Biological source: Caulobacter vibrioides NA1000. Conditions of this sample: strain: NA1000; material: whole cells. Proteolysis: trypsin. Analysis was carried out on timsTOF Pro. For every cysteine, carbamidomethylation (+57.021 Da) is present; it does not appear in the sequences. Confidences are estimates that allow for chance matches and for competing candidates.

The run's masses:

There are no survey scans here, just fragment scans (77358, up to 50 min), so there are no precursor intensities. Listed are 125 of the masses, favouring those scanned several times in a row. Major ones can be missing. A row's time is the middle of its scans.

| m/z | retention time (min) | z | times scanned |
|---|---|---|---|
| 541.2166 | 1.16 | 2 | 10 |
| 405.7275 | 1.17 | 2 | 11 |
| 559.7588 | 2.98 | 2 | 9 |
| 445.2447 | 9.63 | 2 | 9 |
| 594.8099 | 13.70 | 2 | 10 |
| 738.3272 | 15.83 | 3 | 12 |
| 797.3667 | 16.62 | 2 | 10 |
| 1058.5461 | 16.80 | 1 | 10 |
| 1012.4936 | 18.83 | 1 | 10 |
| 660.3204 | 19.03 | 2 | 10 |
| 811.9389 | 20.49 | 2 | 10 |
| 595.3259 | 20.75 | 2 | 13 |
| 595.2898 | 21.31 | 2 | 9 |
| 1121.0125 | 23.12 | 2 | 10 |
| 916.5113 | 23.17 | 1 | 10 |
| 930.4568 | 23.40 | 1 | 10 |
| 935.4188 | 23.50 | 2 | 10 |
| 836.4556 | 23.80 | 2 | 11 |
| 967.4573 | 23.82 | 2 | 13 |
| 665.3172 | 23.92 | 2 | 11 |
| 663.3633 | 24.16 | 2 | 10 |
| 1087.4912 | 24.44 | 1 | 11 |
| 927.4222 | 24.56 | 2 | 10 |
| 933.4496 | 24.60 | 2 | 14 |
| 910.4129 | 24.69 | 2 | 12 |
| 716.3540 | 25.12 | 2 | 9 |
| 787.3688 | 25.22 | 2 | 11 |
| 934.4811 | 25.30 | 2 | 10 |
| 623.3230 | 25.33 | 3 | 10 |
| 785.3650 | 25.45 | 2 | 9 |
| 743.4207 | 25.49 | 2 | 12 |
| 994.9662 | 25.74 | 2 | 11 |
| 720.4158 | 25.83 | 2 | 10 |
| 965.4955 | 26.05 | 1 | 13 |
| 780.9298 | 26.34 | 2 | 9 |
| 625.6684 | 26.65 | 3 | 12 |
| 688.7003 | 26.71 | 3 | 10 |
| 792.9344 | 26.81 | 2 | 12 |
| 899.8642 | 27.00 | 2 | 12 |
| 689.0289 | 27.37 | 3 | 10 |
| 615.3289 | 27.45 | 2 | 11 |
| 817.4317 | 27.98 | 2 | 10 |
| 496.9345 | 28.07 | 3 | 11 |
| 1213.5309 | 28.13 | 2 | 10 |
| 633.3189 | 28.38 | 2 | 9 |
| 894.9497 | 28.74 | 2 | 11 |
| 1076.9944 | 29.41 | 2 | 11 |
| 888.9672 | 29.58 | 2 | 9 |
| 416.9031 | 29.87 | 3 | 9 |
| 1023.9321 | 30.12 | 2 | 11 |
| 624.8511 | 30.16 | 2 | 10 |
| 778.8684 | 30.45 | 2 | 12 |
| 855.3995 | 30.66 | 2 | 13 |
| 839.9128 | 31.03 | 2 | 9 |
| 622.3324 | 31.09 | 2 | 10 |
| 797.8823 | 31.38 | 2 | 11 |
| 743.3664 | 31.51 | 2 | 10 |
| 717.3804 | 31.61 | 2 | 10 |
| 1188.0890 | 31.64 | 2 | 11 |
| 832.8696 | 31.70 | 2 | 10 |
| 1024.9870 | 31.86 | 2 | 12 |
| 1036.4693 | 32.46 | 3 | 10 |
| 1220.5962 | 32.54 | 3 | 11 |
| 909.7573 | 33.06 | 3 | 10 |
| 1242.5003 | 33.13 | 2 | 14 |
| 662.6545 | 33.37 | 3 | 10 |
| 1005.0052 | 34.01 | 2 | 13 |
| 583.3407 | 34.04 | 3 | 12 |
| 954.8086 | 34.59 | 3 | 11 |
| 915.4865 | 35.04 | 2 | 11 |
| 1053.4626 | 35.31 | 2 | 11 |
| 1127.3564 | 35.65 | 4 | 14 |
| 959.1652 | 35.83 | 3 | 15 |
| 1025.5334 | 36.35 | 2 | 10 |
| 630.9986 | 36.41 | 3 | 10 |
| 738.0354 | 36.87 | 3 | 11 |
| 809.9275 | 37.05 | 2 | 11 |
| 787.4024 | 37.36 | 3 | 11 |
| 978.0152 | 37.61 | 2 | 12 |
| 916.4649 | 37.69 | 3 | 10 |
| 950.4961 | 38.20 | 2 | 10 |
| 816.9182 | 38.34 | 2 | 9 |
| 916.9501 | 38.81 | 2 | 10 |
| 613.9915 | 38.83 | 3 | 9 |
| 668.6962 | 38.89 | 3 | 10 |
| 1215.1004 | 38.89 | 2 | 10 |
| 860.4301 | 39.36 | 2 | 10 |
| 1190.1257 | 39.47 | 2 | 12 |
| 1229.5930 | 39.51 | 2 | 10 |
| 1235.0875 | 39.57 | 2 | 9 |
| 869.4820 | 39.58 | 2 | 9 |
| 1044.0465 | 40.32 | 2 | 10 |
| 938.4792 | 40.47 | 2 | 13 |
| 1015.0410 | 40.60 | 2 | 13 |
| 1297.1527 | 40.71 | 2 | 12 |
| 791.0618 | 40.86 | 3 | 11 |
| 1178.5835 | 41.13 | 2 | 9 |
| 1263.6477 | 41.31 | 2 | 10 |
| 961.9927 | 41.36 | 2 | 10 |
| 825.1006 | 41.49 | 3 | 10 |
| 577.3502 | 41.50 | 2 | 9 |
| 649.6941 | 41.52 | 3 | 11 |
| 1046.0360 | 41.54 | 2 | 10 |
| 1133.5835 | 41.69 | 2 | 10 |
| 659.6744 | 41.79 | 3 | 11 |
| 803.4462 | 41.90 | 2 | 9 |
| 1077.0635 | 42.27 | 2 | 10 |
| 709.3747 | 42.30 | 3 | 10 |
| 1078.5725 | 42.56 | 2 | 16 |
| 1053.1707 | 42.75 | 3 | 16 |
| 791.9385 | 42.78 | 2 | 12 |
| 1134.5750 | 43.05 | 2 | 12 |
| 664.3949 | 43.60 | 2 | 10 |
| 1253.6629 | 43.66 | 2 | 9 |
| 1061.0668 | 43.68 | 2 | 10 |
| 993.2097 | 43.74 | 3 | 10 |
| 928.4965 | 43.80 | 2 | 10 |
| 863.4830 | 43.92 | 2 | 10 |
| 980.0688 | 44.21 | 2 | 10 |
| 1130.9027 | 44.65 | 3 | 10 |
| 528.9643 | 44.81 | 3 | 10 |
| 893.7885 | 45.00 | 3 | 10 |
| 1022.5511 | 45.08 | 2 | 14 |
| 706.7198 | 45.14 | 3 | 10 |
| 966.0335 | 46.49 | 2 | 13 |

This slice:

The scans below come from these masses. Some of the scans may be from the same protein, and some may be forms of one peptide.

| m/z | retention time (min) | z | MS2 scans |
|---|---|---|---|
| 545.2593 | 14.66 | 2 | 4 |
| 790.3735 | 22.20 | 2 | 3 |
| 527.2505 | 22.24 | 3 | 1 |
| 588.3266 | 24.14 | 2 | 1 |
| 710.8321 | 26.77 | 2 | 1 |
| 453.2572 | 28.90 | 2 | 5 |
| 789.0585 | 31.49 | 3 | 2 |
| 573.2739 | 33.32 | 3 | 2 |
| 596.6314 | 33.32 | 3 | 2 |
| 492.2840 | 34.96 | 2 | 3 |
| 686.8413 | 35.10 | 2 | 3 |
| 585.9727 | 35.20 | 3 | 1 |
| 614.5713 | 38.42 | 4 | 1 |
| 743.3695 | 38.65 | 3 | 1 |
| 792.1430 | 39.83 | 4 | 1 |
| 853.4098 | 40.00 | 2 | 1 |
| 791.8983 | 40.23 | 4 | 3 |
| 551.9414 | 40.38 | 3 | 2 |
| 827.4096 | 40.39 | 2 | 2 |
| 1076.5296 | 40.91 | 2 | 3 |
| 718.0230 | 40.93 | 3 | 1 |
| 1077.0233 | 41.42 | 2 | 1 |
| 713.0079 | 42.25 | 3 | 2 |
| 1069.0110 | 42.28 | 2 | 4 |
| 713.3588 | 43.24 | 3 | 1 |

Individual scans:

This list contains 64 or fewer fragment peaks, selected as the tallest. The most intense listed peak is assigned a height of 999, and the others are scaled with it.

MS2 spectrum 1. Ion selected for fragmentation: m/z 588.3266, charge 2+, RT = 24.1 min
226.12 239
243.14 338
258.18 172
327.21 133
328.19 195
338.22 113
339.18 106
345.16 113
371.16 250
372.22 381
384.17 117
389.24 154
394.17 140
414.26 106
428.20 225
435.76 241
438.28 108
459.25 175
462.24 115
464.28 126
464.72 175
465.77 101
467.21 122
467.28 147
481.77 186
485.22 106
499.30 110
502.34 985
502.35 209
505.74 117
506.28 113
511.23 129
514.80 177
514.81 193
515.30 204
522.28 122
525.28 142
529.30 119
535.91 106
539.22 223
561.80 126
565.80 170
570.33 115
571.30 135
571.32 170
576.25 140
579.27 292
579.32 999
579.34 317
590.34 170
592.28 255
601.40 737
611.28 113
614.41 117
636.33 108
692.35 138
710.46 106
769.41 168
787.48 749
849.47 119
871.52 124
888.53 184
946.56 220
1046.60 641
Suggested sequence: ETGTWVLNKK (confident)
Source protein: 2-nitropropane dioxygenase family protein (CCNA_01641, A0A0H3C7X3)
Explained peaks: 579.32 is p-H2O 2+, 502.34 is y4, 787.48 is y6, 601.40 is y5, 1046.60 is y9, 372.22 is y3-NH3, 371.16 is b4-H2O, 435.76 is y7-H2O 2+, 515.30 is y9-NH3 2+, 888.53 is y7, 514.80 is y9-H2O 2+, 258.18 is y2-NH3, 389.24 is y3, 464.28 is y8-H2O 2+, 871.52 is y7-NH3, 506.28 is b9-H2O 2+

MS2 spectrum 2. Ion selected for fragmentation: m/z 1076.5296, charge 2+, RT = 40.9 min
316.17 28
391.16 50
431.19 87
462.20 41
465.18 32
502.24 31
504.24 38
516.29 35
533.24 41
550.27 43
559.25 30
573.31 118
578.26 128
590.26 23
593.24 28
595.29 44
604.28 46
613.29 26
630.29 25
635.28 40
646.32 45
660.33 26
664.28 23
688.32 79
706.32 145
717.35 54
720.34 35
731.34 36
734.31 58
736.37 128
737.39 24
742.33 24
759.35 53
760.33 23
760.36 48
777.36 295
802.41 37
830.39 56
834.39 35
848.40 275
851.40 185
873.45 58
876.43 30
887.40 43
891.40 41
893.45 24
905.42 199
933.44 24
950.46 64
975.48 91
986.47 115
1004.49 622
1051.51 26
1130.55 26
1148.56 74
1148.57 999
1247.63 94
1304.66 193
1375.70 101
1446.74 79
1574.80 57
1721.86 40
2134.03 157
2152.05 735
Suggested sequence: AMLDFQAAGVPTVDYGNNIR (confident)
Source protein: Urocanate hydratase (hutU, B8H2R9)
Explained peaks: 1148.57 is y10, 2152.05 is p, 1004.49 is b10, 777.36 is b7, 848.40 is b8, 905.42 is b9, 1304.66 is y12, 851.40 is y7, 706.32 is b6, 736.37 is y6, 578.26 is b5, 573.31 is y5, 986.47 is b10-H2O, 1375.70 is y13, 1247.63 is y11, 975.48 is y18 2+, 431.19 is b4, 1446.74 is y14, 688.32 is b6-H2O, 950.46 is y8, 1574.80 is y15, 830.39 is b8-H2O, 759.35 is b7-H2O, 391.16 is internal DFQ, 550.27 is a5, 887.40 is b9-H2O, 462.20 is internal DFQA, 1721.86 is y16, 504.24 is internal LDFQ, 516.29 is y4, 316.17 is b3, 1051.51 is y9, 1130.55 is y10-H2O, 933.44 is y8-NH3, 760.33 is b7-NH3

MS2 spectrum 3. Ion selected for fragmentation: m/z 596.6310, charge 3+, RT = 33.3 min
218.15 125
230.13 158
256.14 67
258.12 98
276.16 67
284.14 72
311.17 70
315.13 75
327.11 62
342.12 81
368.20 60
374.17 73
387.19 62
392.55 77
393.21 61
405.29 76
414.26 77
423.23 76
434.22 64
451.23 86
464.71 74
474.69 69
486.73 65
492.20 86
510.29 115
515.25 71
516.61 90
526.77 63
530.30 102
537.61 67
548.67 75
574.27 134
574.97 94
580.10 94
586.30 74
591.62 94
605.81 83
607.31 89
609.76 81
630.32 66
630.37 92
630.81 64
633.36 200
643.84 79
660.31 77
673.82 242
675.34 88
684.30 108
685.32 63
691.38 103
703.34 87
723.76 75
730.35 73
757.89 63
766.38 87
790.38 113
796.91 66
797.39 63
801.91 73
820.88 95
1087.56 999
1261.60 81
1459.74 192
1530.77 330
Suggested sequence: WAALSGDPEDIAKTDAK (confident)
Source protein: Urocanate hydratase (hutU, B8H2R9)
Explained peaks: 1087.56 is y10, 1530.77 is y15, 673.82 is y13 2+, 633.36 is y6, 1459.74 is y14, 230.13 is a2, 218.15 is y2, 258.12 is b2, 586.30 is b6, 730.35 is y14 2+, 630.32 is y12 2+, 434.22 is y4

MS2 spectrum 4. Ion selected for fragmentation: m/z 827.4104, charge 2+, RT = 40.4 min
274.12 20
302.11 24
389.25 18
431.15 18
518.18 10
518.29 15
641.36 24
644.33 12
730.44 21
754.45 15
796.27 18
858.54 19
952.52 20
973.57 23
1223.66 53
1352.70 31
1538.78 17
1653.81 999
Suggested sequence: DWESYDKIVETLR (confident)
Source protein: Urocanate hydratase (hutU, B8H2R9)
Explained peaks: 1653.81 is p, 1223.66 is y10, 1352.70 is y11, 302.11 is b2, 973.57 is y8, 730.44 is y6, 274.12 is a2, 858.54 is y7, 796.27 is b6, 431.15 is b3, 389.25 is y3, 1538.78 is y12, 518.29 is y4, 518.18 is b4

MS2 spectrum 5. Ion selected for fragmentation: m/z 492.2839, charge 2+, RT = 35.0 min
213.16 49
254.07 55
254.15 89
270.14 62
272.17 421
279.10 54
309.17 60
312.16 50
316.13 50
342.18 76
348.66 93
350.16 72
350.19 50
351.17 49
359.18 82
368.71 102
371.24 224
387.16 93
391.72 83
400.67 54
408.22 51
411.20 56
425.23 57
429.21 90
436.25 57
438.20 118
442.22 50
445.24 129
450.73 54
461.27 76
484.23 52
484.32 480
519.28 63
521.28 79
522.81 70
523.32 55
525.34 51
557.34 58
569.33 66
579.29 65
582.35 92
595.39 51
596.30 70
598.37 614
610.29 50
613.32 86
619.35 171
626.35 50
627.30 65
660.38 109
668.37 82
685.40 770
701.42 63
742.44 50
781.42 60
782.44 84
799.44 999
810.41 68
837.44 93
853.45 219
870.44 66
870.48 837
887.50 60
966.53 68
Suggested sequence: IANSNLVPR (confident)
Source protein: Urocanate hydratase (hutU, B8H2R9)
Explained peaks: 799.44 is y7, 870.48 is y8, 685.40 is y6, 598.37 is y5, 484.32 is y4, 272.17 is y2, 371.24 is y3, 853.45 is y8-NH3, 387.16 is internal ANSN, 429.21 is internal NSNL, 613.32 is b6, 668.37 is y6-NH3, 596.30 is b6-NH3, 781.42 is y7-H2O, 316.13 is internal NSN

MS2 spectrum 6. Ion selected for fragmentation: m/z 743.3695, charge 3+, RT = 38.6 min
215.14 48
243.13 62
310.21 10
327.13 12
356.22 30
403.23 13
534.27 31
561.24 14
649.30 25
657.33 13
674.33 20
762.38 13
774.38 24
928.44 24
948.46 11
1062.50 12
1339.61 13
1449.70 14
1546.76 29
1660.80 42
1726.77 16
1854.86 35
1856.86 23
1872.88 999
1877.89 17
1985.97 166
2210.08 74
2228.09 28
Suggested sequence: ELIPDNPHLHNWLDMAGQK (confident)
Source protein: Urocanate hydratase (hutU, B8H2R9)
Explained peaks: 1872.88 is y16, 1985.97 is y17, 243.13 is b2, 215.14 is a2, 1660.80 is y14, 1854.86 is y16-H2O, 534.27 is y5, 356.22 is b3, 1546.76 is y13, 2228.09 is p, 649.30 is y6, 928.44 is y16-NH3 2+, 674.33 is internal PDNPHL, 561.24 is internal PDNPH, 1449.70 is y12, 762.38 is y7, 403.23 is y4, 327.13 is internal PDN, 1062.50 is y9, 948.46 is y8

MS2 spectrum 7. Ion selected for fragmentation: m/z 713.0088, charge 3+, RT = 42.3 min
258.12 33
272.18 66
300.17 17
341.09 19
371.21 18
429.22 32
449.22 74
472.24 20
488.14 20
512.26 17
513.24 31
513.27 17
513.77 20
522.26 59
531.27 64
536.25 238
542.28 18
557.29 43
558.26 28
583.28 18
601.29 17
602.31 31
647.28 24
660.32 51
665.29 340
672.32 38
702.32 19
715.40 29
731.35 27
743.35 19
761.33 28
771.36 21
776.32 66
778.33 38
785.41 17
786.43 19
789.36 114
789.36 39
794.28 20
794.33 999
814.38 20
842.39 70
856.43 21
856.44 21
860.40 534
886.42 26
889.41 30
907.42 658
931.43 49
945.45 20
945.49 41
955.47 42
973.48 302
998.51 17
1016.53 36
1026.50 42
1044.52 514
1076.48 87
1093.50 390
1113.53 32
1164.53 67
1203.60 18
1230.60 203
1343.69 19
Suggested sequence: STDKVEEALAWIEESCAAK (confident)
Source protein: Urocanate hydratase (hutU, B8H2R9)
Explained peaks: 794.33 is y7, 907.42 is y8, 860.40 is b8, 1044.52 is b10, 1093.50 is y9, 665.29 is y6, 973.48 is b9, 536.25 is y5, 1230.60 is b11, 1076.48 is y9-NH3, 449.22 is y4, 842.39 is b8-H2O, 1164.53 is y10, 272.18 is internal WI-CO, 776.32 is y7-H2O, 531.27 is b5, 660.32 is b6, 1026.50 is b10-H2O, 955.47 is b9-H2O, 945.49 is a9, 789.36 is b7, 1016.53 is a10, 258.12 is internal AW, 429.22 is internal WIE, 889.41 is y8-H2O, 558.26 is internal WIEE, 647.28 is y6-H2O, 771.36 is b7-H2O, 472.24 is internal DKVE, 1343.69 is b12, 371.21 is internal LAW, 513.27 is b5-H2O, 300.17 is internal WI

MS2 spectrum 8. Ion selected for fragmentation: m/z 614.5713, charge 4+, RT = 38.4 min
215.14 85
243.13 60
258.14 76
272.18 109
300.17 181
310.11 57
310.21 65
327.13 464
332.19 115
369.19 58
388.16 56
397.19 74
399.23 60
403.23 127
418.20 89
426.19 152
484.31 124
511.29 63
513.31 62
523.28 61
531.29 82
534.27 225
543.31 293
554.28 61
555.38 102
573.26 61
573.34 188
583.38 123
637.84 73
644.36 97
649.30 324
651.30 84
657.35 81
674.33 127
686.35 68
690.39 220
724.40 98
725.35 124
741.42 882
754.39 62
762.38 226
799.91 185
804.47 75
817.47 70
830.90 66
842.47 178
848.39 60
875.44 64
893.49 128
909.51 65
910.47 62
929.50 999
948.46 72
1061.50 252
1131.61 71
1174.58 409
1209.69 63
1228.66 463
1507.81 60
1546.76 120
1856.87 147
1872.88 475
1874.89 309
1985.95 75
Against scan 6, the neutral mass is about 227.17 Da heavier. The peaks in common include scan 6's y4, y5, y6, y7, y8, y13, y16 and y17. Shifted by that mass: that scan's b3 to 583.38 (b5 here).
Suggested sequence: VKELIPDNPHLHNWLDMAGQK (confident)
Source protein: Urocanate hydratase (hutU, B8H2R9)
Explained peaks: 1872.88 is y16, 327.13 is internal PDN, 649.30 is y6, 762.38 is y7, 534.27 is y5, 403.23 is y4, 484.31 is internal KELI, 725.35 is y12 2+, 583.38 is b5, 1546.76 is y13, 332.19 is y3, 555.38 is a5, 258.14 is y2-NH3, 1985.95 is y17, 948.46 is y8, 830.90 is y14 2+, 909.51 is b8, 754.39 is b13 2+, 554.28 is y14 3+, 1507.81 is b13

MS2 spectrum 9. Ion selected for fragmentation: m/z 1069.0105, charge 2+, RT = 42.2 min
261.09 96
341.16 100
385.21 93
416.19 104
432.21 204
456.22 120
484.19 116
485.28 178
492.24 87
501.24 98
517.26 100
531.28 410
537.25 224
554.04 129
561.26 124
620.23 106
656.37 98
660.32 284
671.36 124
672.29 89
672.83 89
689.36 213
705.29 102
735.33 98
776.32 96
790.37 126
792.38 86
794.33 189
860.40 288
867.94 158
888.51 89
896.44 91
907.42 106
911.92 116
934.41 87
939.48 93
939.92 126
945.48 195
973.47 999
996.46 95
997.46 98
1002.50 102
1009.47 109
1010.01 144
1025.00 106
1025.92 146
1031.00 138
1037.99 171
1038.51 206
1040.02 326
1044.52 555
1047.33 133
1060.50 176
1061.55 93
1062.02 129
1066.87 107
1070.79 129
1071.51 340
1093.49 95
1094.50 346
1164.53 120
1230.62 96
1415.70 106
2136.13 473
The same neutral mass as scan 7, at another charge and at about the same time. The peaks in common include scan 7's b8, b9, b10, b11, y7, y8, y9 and y10.
Suggested sequence: STDKVEEALAWIEESCAAK (fairly confident)
Source protein: Urocanate hydratase (hutU, B8H2R9)
Explained peaks: 973.47 is b9, 1044.52 is b10, 531.28 is b5, 860.40 is b8, 660.32 is b6, 432.21 is b4, 794.33 is y7, 1060.50 is p-NH3 2+, 1164.53 is y10, 907.42 is y8, 776.32 is y7-H2O, 1230.62 is b11, 1093.49 is y9, 385.21 is internal EALA, 792.38 is b14-H2O 2+

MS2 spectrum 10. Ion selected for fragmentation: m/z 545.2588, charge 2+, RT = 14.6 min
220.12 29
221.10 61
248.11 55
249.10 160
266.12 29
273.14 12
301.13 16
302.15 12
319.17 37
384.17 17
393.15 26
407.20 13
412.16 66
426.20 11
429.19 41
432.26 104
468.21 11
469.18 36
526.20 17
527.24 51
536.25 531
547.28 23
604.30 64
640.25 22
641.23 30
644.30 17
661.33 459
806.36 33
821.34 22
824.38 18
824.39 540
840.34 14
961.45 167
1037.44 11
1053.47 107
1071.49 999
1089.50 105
Suggested sequence: QHYGGDLSGR (confident)
Source protein: Urocanate hydratase (hutU, B8H2R9)
Explained peaks: 824.39 is y8, 536.25 is p-H2O 2+, 661.33 is y7, 961.45 is y9, 249.10 is b2-NH3, 1089.50 is p, 432.26 is y4, 412.16 is b3-NH3, 604.30 is y6, 248.11 is b2-H2O, 429.19 is b3, 319.17 is y3, 469.18 is b4-NH3, 641.23 is b6-NH3, 266.12 is b2, 547.28 is y5, 640.25 is b6-H2O, 526.20 is b5-NH3, 644.30 is y7-NH3, 301.13 is internal HY, 273.14 is internal HY-CO, 302.15 is y3-NH3

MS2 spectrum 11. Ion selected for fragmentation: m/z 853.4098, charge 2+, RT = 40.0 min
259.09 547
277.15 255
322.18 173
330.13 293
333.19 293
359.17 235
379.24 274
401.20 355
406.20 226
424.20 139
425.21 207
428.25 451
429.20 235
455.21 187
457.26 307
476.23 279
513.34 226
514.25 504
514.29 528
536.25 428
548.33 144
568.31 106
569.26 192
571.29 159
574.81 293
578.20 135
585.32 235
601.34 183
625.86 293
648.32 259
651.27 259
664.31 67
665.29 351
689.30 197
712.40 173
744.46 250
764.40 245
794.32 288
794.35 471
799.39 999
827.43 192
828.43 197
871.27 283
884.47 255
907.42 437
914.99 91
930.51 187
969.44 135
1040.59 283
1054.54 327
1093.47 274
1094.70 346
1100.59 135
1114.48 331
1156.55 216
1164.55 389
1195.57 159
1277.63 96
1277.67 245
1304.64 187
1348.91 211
Against scan 7, the neutral mass is about 431.20 Da lighter. The peaks in common include scan 7's y5, y6, y7, y8 and y10. Shifted by that mass: that scan's b8 to 429.20 (b4 here), b11 to 799.39 (b7 here).
Suggested sequence: VEEALAWIEESCAAK (fairly confident)
Source protein: Urocanate hydratase (hutU, B8H2R9)
Explained peaks: 799.39 is b7, 794.35 is y7, 907.42 is y8, 536.25 is y5, 1164.55 is y10, 401.20 is a4, 665.29 is y6, 330.13 is internal EEA, 429.20 is b4, 1277.63 is y11

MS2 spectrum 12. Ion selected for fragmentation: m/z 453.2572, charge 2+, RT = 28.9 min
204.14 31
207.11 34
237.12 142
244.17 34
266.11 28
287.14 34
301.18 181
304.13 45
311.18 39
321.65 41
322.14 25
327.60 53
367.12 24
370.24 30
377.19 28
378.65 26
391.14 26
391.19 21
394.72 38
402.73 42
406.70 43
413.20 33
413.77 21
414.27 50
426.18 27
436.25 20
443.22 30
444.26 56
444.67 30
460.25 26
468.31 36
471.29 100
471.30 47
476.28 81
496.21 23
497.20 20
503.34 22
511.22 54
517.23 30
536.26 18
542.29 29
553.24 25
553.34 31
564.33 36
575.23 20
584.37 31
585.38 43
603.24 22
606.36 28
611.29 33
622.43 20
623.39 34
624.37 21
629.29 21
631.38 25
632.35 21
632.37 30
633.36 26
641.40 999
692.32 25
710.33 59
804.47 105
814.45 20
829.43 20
Suggested sequence: TYGIGIGPK (confident)
Source protein: Uncharacterized protein (CCNA_03121, A0A0H3CCF2)
Explained peaks: 641.40 is y7, 301.18 is y3, 237.12 is a2, 804.47 is y8, 471.29 is y5, 444.26 is p-H2O 2+, 414.27 is y4, 304.13 is b3-H2O, 402.73 is y8 2+, 244.17 is y2, 584.37 is y6, 322.14 is b3, 624.37 is y7-NH3

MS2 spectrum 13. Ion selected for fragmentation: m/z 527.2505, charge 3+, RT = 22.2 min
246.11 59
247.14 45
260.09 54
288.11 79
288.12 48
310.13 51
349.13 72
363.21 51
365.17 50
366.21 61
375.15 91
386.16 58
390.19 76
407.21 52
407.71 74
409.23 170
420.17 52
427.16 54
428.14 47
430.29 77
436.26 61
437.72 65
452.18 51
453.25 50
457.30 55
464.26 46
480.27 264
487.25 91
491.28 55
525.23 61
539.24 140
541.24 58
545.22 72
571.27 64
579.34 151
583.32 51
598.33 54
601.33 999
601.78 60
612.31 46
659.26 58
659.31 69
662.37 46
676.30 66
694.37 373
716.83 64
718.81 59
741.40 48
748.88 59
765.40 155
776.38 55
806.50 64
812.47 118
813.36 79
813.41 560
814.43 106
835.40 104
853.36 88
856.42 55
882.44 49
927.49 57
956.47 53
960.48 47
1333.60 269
Suggested sequence: FVSSAESPVHDNYK (fairly confident)
Source protein: 2-nitropropane dioxygenase family protein (CCNA_01641, A0A0H3C7X3)
Explained peaks: 1333.60 is y12, 539.24 is y4, 676.30 is y5, 571.27 is y10-H2O 2+, 716.83 is y13 2+, 247.14 is b2

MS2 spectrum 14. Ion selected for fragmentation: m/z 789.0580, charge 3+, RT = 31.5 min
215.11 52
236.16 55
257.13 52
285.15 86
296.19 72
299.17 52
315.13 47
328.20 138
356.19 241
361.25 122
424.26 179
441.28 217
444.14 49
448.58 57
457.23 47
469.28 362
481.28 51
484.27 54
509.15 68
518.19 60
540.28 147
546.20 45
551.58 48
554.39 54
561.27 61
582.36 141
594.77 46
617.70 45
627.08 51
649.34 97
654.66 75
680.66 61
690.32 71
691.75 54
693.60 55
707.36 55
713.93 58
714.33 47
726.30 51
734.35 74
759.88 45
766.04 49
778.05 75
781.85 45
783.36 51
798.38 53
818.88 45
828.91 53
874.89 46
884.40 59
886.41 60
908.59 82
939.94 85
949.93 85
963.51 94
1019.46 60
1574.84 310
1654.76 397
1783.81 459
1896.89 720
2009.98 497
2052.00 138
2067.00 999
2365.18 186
Suggested sequence: AGGLGIIETSSGETENCKAEITK (fairly confident)
Source protein: 2-nitropropane dioxygenase family protein (CCNA_01641, A0A0H3C7X3)
Explained peaks: 2067.00 is y19, 1896.89 is y17, 2009.98 is y18, 1783.81 is y16, 1654.76 is y15, 469.28 is b6, 356.19 is b5, 441.28 is a6, 582.36 is b7, 328.20 is a5, 361.25 is y3, 939.94 is y17-H2O 2+, 299.17 is b4, 818.88 is y15-H2O 2+

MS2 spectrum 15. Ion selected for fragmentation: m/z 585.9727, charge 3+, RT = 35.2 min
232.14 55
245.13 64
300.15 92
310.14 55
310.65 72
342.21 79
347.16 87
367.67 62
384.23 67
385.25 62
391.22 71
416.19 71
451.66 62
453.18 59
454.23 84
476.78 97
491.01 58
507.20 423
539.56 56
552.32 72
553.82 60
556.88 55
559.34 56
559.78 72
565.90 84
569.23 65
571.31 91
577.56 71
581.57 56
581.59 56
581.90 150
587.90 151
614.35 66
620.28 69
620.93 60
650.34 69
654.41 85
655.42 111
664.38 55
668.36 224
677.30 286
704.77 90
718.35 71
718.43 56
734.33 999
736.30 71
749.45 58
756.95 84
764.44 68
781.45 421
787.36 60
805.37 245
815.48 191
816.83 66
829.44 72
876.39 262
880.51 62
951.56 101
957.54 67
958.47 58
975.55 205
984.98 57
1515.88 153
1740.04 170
Suggested sequence: EKVDVPLVAAGGICDGR (confident)
Source protein: 2-nitropropane dioxygenase family protein (CCNA_01641, A0A0H3C7X3)
Explained peaks: 734.33 is y7, 507.20 is y4, 781.45 is b7, 677.30 is y6, 876.39 is y9, 805.37 is y8, 668.36 is b6, 951.56 is b9, 571.31 is b5, 347.16 is y3, 454.23 is b4-H2O, 310.65 is y5 2+, 391.22 is b7 2+, 620.28 is y5, 650.34 is b6-H2O, 367.67 is y7 2+, 880.51 is b8, 787.36 is y8-H2O, 232.14 is y2

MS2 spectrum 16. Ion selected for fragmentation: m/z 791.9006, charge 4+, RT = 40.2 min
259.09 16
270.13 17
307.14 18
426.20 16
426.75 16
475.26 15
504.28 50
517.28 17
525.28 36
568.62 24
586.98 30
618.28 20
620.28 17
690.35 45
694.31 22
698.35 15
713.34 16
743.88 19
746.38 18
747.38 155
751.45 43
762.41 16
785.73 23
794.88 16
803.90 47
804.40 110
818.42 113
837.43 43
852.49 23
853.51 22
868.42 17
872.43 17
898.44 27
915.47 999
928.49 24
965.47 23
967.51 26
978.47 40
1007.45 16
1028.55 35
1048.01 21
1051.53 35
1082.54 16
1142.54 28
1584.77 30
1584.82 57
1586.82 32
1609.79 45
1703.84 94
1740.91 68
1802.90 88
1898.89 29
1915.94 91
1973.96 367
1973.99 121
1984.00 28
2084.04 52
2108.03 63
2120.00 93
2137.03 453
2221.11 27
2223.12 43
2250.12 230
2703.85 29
Suggested sequence: GVRPDLLTDQTSAHDPVNGYLPAGWSLER (confident)
Source protein: Urocanate hydratase (hutU, B8H2R9)
Explained peaks: 915.47 is y8, 2137.03 is b20, 1973.96 is b19, 2250.12 is b21, 747.38 is y6, 818.42 is y7, 1703.84 is b16, 2120.00 is b20-NH3, 1802.90 is b17, 504.28 is y4, 803.90 is b15 2+, 690.35 is y5, 751.45 is b7, 978.47 is b19-H2O 2+, 525.28 is b5, 1028.55 is y9, 898.44 is y8-NH3, 967.51 is b9, 568.62 is b16 3+, 852.49 is b8, 746.38 is b14 2+, 426.75 is b8 2+, 426.20 is internal DPVN, 794.88 is b15-H2O 2+, 475.26 is b9-H2O 2+
Likely co-fragmented peptide: WTVENGVVASYIHNATAPDLGR (3+), giving 1051.53 is y10, 1584.82 is y15, 1740.91 is y17, 1984.00 is y19

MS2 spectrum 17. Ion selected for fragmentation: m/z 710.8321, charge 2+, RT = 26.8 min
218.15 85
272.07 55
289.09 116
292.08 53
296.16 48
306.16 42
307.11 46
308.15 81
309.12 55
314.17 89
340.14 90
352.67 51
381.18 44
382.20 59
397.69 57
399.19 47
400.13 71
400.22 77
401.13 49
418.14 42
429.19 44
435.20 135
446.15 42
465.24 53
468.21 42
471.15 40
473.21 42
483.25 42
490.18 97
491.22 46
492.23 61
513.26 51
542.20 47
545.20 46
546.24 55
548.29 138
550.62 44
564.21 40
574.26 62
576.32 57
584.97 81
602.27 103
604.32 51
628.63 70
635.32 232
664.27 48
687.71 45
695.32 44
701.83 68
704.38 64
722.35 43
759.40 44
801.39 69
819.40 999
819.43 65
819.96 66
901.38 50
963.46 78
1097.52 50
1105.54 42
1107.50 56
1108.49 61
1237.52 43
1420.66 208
Suggested sequence: AIECQPSSIEMR (confident)
Source protein: Urocanate hydratase (hutU, B8H2R9)
Explained peaks: 819.40 is y7, 635.32 is y5, 1420.66 is p, 548.29 is y4, 435.20 is y3, 602.27 is b5, 314.17 is b3, 801.39 is y7-H2O, 701.83 is p-H2O 2+, 1107.50 is y9, 465.24 is y8-H2O 2+, 352.67 is y6-H2O 2+, 296.16 is b3-H2O, 722.35 is y6, 306.16 is y2, 418.14 is internal ECQ

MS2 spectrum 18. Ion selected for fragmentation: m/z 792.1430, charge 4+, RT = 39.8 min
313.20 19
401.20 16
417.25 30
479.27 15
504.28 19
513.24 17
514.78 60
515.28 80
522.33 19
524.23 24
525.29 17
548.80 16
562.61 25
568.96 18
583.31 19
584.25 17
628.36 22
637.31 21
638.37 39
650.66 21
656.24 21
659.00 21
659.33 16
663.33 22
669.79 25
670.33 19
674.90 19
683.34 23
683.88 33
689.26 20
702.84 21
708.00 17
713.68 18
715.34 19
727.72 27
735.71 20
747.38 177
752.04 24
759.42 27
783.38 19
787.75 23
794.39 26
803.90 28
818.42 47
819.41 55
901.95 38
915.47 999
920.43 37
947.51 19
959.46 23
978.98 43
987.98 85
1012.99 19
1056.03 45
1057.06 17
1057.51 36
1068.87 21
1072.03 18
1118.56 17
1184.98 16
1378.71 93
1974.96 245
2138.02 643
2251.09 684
Against scan 16, this peptide measures about 0.97 Da heavier. Recurring here: scan 16's b5, b15 2+, y4, y6, y7 and y8. Moved by the same mass: that scan's b19 to 1974.96, b20 to 2138.02, b21 to 2251.09.
Suggested sequence: GVRPDLLTDQTSAHDPVN(+0.98)GYLPAGWSLER (fairly confident)
Source protein: Urocanate hydratase (hutU, B8H2R9)
Explained peaks: 915.47 is y8, 2251.09 is b21, 2138.02 is b20, 1974.96 is b19, 747.38 is y6, 987.98 is b19 2+, 514.78 is y9 2+, 818.42 is y7, 978.98 is b19-H2O 2+, 638.37 is b6, 901.95 is b17 2+, 417.25 is y3, 803.90 is b15 2+, 959.46 is b18 2+, 659.00 is b19 3+, 313.20 is b3, 504.28 is y4, 783.38 is b22 3+, 525.29 is b5, 401.20 is y7-NH3 2+

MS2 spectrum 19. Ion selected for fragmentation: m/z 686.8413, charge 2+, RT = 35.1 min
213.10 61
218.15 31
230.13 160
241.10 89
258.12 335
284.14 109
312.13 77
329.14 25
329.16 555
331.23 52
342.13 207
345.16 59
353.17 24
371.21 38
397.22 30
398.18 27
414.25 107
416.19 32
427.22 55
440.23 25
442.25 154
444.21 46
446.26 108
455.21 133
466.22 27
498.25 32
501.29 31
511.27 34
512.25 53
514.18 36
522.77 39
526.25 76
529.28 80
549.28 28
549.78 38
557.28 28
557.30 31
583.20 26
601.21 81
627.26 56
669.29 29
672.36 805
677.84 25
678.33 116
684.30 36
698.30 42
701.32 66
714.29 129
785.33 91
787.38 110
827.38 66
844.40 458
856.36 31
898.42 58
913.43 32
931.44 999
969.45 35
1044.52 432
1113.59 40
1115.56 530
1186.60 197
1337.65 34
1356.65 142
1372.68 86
Against scan 3, this peptide measures about 415.20 Da lighter. The peaks in common include that scan's b2 and y2. Shifted by that mass, divided by the ion's charge: scan 3's y10 to 672.36 (y6 here), y13 2+ to 466.22 (y9 2+ here), y14 to 1044.52 (y10 here), y15 to 1115.56 (y11 here).
Suggested sequence: WAALSGDPEDIAK (confident)
Source protein: Urocanate hydratase (hutU, B8H2R9)
Explained peaks: 931.44 is y9, 672.36 is y6, 329.16 is b3, 1115.56 is y11, 844.40 is y8, 1044.52 is y10, 258.12 is b2, 342.13 is internal DPE, 1186.60 is y12, 230.13 is a2, 442.25 is b4, 455.21 is internal PEDI, 678.33 is p-NH3 2+, 787.38 is y7, 446.26 is y4, 414.25 is a4, 1372.68 is p, 529.28 is b5, 526.25 is internal PEDIA, 701.32 is b7, 827.38 is y8-NH3, 331.23 is y3, 522.77 is y10 2+, 511.27 is b5-H2O, 913.43 is y9-H2O, 218.15 is y2, 549.28 is y11-H2O 2+, 466.22 is y9 2+, 677.84 is p-H2O 2+

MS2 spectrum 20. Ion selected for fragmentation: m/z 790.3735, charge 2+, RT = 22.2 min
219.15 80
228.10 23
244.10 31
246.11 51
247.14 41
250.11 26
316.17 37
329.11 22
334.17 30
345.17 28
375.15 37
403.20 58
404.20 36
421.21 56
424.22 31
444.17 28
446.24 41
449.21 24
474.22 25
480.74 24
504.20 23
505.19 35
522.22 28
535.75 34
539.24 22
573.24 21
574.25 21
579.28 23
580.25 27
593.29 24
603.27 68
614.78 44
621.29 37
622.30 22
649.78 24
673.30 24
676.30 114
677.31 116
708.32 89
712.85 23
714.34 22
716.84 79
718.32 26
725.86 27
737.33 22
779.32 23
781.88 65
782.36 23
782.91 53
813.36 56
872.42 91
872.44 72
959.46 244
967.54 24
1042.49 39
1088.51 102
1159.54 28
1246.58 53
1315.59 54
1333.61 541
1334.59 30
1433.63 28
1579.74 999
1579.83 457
Same neutral mass as scan 13, in a different charge state and at about the same time. Shared peaks include that scan's b2, y4, y5, y12 and y13 2+.
Suggested sequence: FVSSAESPVHDNYK (confident)
Source protein: 2-nitropropane dioxygenase family protein (CCNA_01641, A0A0H3C7X3)
Explained peaks: 1579.74 is p, 1333.61 is y12, 959.46 is y8, 676.30 is y5, 1088.51 is y9, 872.42 is y7, 708.32 is b7, 219.15 is a2, 716.84 is y13 2+, 603.27 is b6-H2O, 403.20 is b4-H2O, 421.21 is b4, 1315.59 is y12-H2O, 1246.58 is y11, 246.11 is internal SSA, 614.78 is y11-H2O 2+, 247.14 is b2, 621.29 is b6, 316.17 is b3-H2O, 535.75 is y9-H2O 2+, 424.22 is y3, 334.17 is b3, 1159.54 is y10, 1433.63 is b13, 522.22 is y4-NH3, 593.29 is a6, 539.24 is y4

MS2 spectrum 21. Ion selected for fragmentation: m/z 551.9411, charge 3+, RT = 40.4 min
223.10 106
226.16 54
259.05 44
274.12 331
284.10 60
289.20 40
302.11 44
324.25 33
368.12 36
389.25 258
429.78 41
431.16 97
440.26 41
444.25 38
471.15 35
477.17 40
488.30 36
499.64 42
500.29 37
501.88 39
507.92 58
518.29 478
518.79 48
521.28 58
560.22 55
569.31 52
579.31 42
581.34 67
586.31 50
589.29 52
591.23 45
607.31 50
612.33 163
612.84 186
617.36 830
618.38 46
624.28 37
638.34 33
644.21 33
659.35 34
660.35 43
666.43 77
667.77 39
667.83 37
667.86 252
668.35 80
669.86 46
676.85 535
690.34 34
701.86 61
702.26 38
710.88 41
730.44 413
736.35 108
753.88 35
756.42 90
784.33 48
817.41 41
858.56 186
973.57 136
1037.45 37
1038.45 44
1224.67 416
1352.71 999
Same neutral mass as scan 4, in a different charge state and at about the same time. The peaks in common include that scan's b2, b3, y3, y4, y6, y8 and y11.
Suggested sequence: DWESYDKIVETLR (confident)
Source protein: Urocanate hydratase (hutU, B8H2R9)
Explained peaks: 1352.71 is y11, 617.36 is y5, 676.85 is y11 2+, 518.29 is y4, 730.44 is y6, 274.12 is a2, 389.25 is y3, 667.86 is y11-H2O 2+, 612.33 is y10 2+, 973.57 is y8, 431.16 is b3, 668.35 is y11-NH3 2+, 284.10 is b2-H2O, 1038.45 is b8 iso1, 302.11 is b2, 429.78 is y7 2+, 624.28 is b10-H2O 2+, 500.29 is y4-H2O, 1037.45 is b8

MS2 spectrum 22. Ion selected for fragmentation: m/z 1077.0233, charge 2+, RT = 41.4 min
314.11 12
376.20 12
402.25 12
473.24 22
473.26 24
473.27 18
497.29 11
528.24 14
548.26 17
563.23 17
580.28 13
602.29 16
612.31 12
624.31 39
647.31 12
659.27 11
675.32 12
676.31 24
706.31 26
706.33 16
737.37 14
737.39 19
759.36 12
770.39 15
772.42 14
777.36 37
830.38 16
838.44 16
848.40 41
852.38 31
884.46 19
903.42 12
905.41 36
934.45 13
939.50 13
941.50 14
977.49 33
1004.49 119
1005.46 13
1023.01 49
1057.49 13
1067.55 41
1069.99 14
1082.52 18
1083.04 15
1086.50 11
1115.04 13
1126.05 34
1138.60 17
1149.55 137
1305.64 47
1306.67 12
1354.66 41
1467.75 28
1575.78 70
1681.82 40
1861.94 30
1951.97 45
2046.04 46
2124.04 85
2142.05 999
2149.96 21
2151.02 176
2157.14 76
Relative to scan 2, the neutral mass is about 0.99 Da heavier. The peaks in common include that scan's b6, b7, b8, b9 and b10. Shifted by that mass: scan 2's y6 to 737.37, y7 to 852.38, y10 to 1149.55, y12 to 1305.64, y15 to 1575.78.
Suggested sequence: AMLDFQAAGVPTVDYGN(+0.98)NIR (leaning)
Source protein: Urocanate hydratase (hutU, B8H2R9), if the peptide is right
Explained peaks: 1149.55 is y10, 1004.49 is b10, 1575.78 is y15, 1305.64 is y12, 848.40 is b8, 777.36 is b7, 905.41 is b9, 852.38 is y7, 830.38 is b8-H2O, 706.33 is b6, 737.37 is y6, 402.25 is y3, 759.36 is b7-H2O

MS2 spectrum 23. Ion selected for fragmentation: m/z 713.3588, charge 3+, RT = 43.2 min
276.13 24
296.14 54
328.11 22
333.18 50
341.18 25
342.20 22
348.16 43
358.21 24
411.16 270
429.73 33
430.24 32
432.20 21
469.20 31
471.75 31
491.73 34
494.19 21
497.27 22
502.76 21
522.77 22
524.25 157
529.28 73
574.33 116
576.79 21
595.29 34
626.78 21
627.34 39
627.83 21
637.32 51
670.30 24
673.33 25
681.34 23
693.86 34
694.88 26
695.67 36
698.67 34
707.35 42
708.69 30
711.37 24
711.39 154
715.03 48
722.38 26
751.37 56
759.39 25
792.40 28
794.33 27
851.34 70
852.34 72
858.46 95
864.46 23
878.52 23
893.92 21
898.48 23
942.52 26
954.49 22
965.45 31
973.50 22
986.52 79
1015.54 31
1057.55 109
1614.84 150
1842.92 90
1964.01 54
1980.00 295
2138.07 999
Suggested sequence: SAHDIIDETVAQFHQITGR (confident)
Source protein: 2-nitropropane dioxygenase family protein (CCNA_01641, A0A0H3C7X3)
Explained peaks: 2138.07 is p, 1980.00 is y17, 411.16 is b4, 524.25 is b5, 711.39 is y6, 1614.84 is y14, 574.33 is y5, 1057.55 is y9, 858.46 is y7, 1842.92 is y16, 986.52 is y8, 529.28 is y9 2+, 751.37 is y13 2+, 296.14 is b3, 637.32 is b6, 707.35 is p-H2O 3+, 491.73 is b9 2+, 693.86 is y12 2+, 429.73 is y7 2+, 864.46 is y15 2+, 342.20 is internal DII, 432.20 is b8-H2O 2+, 576.79 is b11 2+

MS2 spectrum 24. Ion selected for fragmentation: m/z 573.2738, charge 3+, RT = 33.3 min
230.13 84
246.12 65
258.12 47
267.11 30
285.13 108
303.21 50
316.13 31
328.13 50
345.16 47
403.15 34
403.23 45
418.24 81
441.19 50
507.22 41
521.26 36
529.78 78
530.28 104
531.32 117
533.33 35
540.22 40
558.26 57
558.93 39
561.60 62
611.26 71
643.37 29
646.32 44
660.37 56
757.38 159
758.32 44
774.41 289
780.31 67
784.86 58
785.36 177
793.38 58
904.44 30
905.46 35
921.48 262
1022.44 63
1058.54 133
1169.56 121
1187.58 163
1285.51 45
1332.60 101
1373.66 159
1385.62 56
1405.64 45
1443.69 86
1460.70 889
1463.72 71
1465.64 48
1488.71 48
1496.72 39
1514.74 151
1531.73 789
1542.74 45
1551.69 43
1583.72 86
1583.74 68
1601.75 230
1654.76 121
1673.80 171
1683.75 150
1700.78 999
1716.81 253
Suggested sequence: WASWEHFNELDRK (confident)
Source protein: Urocanate hydratase (hutU, B8H2R9)
Explained peaks: 1460.70 is y11, 1531.73 is y12, 774.41 is y6, 921.48 is y7, 1187.58 is y9, 1373.66 is y10, 757.38 is y6-NH3, 1058.54 is y8, 1169.56 is y9-H2O, 531.32 is y4, 530.28 is y8 2+ iso1, 230.13 is a2, 418.24 is y3, 529.78 is y8 2+, 660.37 is y5, 303.21 is y2, 258.12 is b2, 345.16 is b3, 540.22 is internal SWEH, 521.26 is y8-NH3 2+, 316.13 is internal WE, 267.11 is internal EH, 904.44 is y7-NH3

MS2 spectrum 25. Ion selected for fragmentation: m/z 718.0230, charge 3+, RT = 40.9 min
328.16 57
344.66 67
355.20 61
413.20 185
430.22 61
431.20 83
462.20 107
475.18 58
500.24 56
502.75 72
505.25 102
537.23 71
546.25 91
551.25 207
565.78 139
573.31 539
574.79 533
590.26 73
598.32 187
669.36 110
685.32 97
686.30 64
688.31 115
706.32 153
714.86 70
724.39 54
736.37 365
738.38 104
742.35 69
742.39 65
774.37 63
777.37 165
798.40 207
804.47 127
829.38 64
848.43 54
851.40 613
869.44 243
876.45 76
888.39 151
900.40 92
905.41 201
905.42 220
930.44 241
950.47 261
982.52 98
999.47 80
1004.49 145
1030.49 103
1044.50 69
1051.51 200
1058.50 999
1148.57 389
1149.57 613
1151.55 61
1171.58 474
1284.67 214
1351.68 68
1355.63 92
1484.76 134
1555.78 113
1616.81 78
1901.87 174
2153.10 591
Same neutral mass as scan 2, at another charge and at about the same time. Shared peaks include that scan's b9, b10, y5, y6, y7, y8, y9 and y10.
Suggested sequence: AMLDFQAAGVPTVDYGNNIR (confident)
Source protein: Urocanate hydratase (hutU, B8H2R9)
Explained peaks: 851.40 is y7, 573.31 is y5, 574.79 is y10 2+, 1148.57 is y10, 736.37 is y6, 950.47 is y8, 905.41 is b9, 1051.51 is y9, 413.20 is internal PTVD, 777.37 is b7, 706.32 is b6, 888.39 is b9-NH3, 1004.49 is b10, 565.78 is y10-H2O 2+, 688.31 is b6-H2O, 462.20 is internal DFQA, 431.20 is b4, 714.86 is y14-H2O 2+, 355.20 is internal GVPT, 328.16 is internal QAAG
Likely co-fragmented peptide: HNDLAHLEQLLAEAPADAPK (3+), giving 669.36 is y7, 798.40 is y8, 869.44 is y9, 930.44 is b8, 982.52 is y10, 1058.50 is b9, 1171.58 is b10, 1284.67 is b11, 1484.76 is b13, 1555.78 is b14

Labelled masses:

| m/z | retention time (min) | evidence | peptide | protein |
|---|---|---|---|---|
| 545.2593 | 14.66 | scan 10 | QHYGGDLSGR | hutU |
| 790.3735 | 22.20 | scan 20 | FVSSAESPVHDNYK | 2-nitropropane dioxygenase family protein (A0A0H3C7X3) |
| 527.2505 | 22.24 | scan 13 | FVSSAESPVHDNYK | 2-nitropropane dioxygenase family protein (A0A0H3C7X3) |
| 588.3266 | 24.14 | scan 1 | ETGTWVLNKK | 2-nitropropane dioxygenase family protein (A0A0H3C7X3) |
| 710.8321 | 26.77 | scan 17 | AIECQPSSIEMR | hutU |
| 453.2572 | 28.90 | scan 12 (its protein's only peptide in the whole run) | TYGIGIGPK | Uncharacterized protein (A0A0H3CCF2) (rests on one peptide) |
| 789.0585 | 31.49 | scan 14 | AGGLGIIETSSGETENCKAEITK | 2-nitropropane dioxygenase family protein (A0A0H3C7X3) |
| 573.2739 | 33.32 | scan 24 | WASWEHFNELDRK | hutU |
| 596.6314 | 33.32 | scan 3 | WAALSGDPEDIAKTDAK | hutU |
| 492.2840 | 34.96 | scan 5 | IANSNLVPR | hutU |
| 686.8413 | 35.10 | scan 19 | WAALSGDPEDIAK | hutU |
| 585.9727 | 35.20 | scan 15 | EKVDVPLVAAGGICDGR | 2-nitropropane dioxygenase family protein (A0A0H3C7X3) |
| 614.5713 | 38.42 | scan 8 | VKELIPDNPHLHNWLDMAGQK | hutU |
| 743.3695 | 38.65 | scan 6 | ELIPDNPHLHNWLDMAGQK | hutU |
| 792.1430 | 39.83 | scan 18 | GVRPDLLTDQTSAHDPVN(+0.98)GYLPAGWSLER | hutU |
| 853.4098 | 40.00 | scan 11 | VEEALAWIEESCAAK | hutU |
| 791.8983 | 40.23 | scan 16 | GVRPDLLTDQTSAHDPVNGYLPAGWSLER | hutU |
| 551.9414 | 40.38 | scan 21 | DWESYDKIVETLR | hutU |
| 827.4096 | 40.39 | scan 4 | DWESYDKIVETLR | hutU |
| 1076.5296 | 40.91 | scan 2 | AMLDFQAAGVPTVDYGNNIR | hutU |
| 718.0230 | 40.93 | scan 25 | AMLDFQAAGVPTVDYGNNIR | hutU |
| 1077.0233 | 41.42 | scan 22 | AMLDFQAAGVPTVDYGN(+0.98)NIR (uncertain) | hutU, if the peptide is right |
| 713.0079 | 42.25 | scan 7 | STDKVEEALAWIEESCAAK | hutU |
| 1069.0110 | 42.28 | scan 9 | STDKVEEALAWIEESCAAK | hutU |
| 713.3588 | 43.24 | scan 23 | SAHDIIDETVAQFHQITGR | 2-nitropropane dioxygenase family protein (A0A0H3C7X3) |

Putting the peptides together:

- Scans 1, 13, 14, 15, 20 and 23: 5 peptides of 2-nitropropane dioxygenase family protein (CCNA_01641, A0A0H3C7X3). These scans cover residues 35-57, 160-176, 195-208, 216-225 and 283-301 of its 311 residues.
- Scans 2, 3, 4, 5, 6, 7, 8, 9, 10, 11, 16, 17, 18, 19, 21, 24 and 25: 13 peptides of Urocanate hydratase (hutU, B8H2R9). These scans cover residues 59-71, 101-122, 157-166, 193-204, 213-231, 253-281, 307-326 and 361-398 of its 554 residues. Scan 22 may belong here too.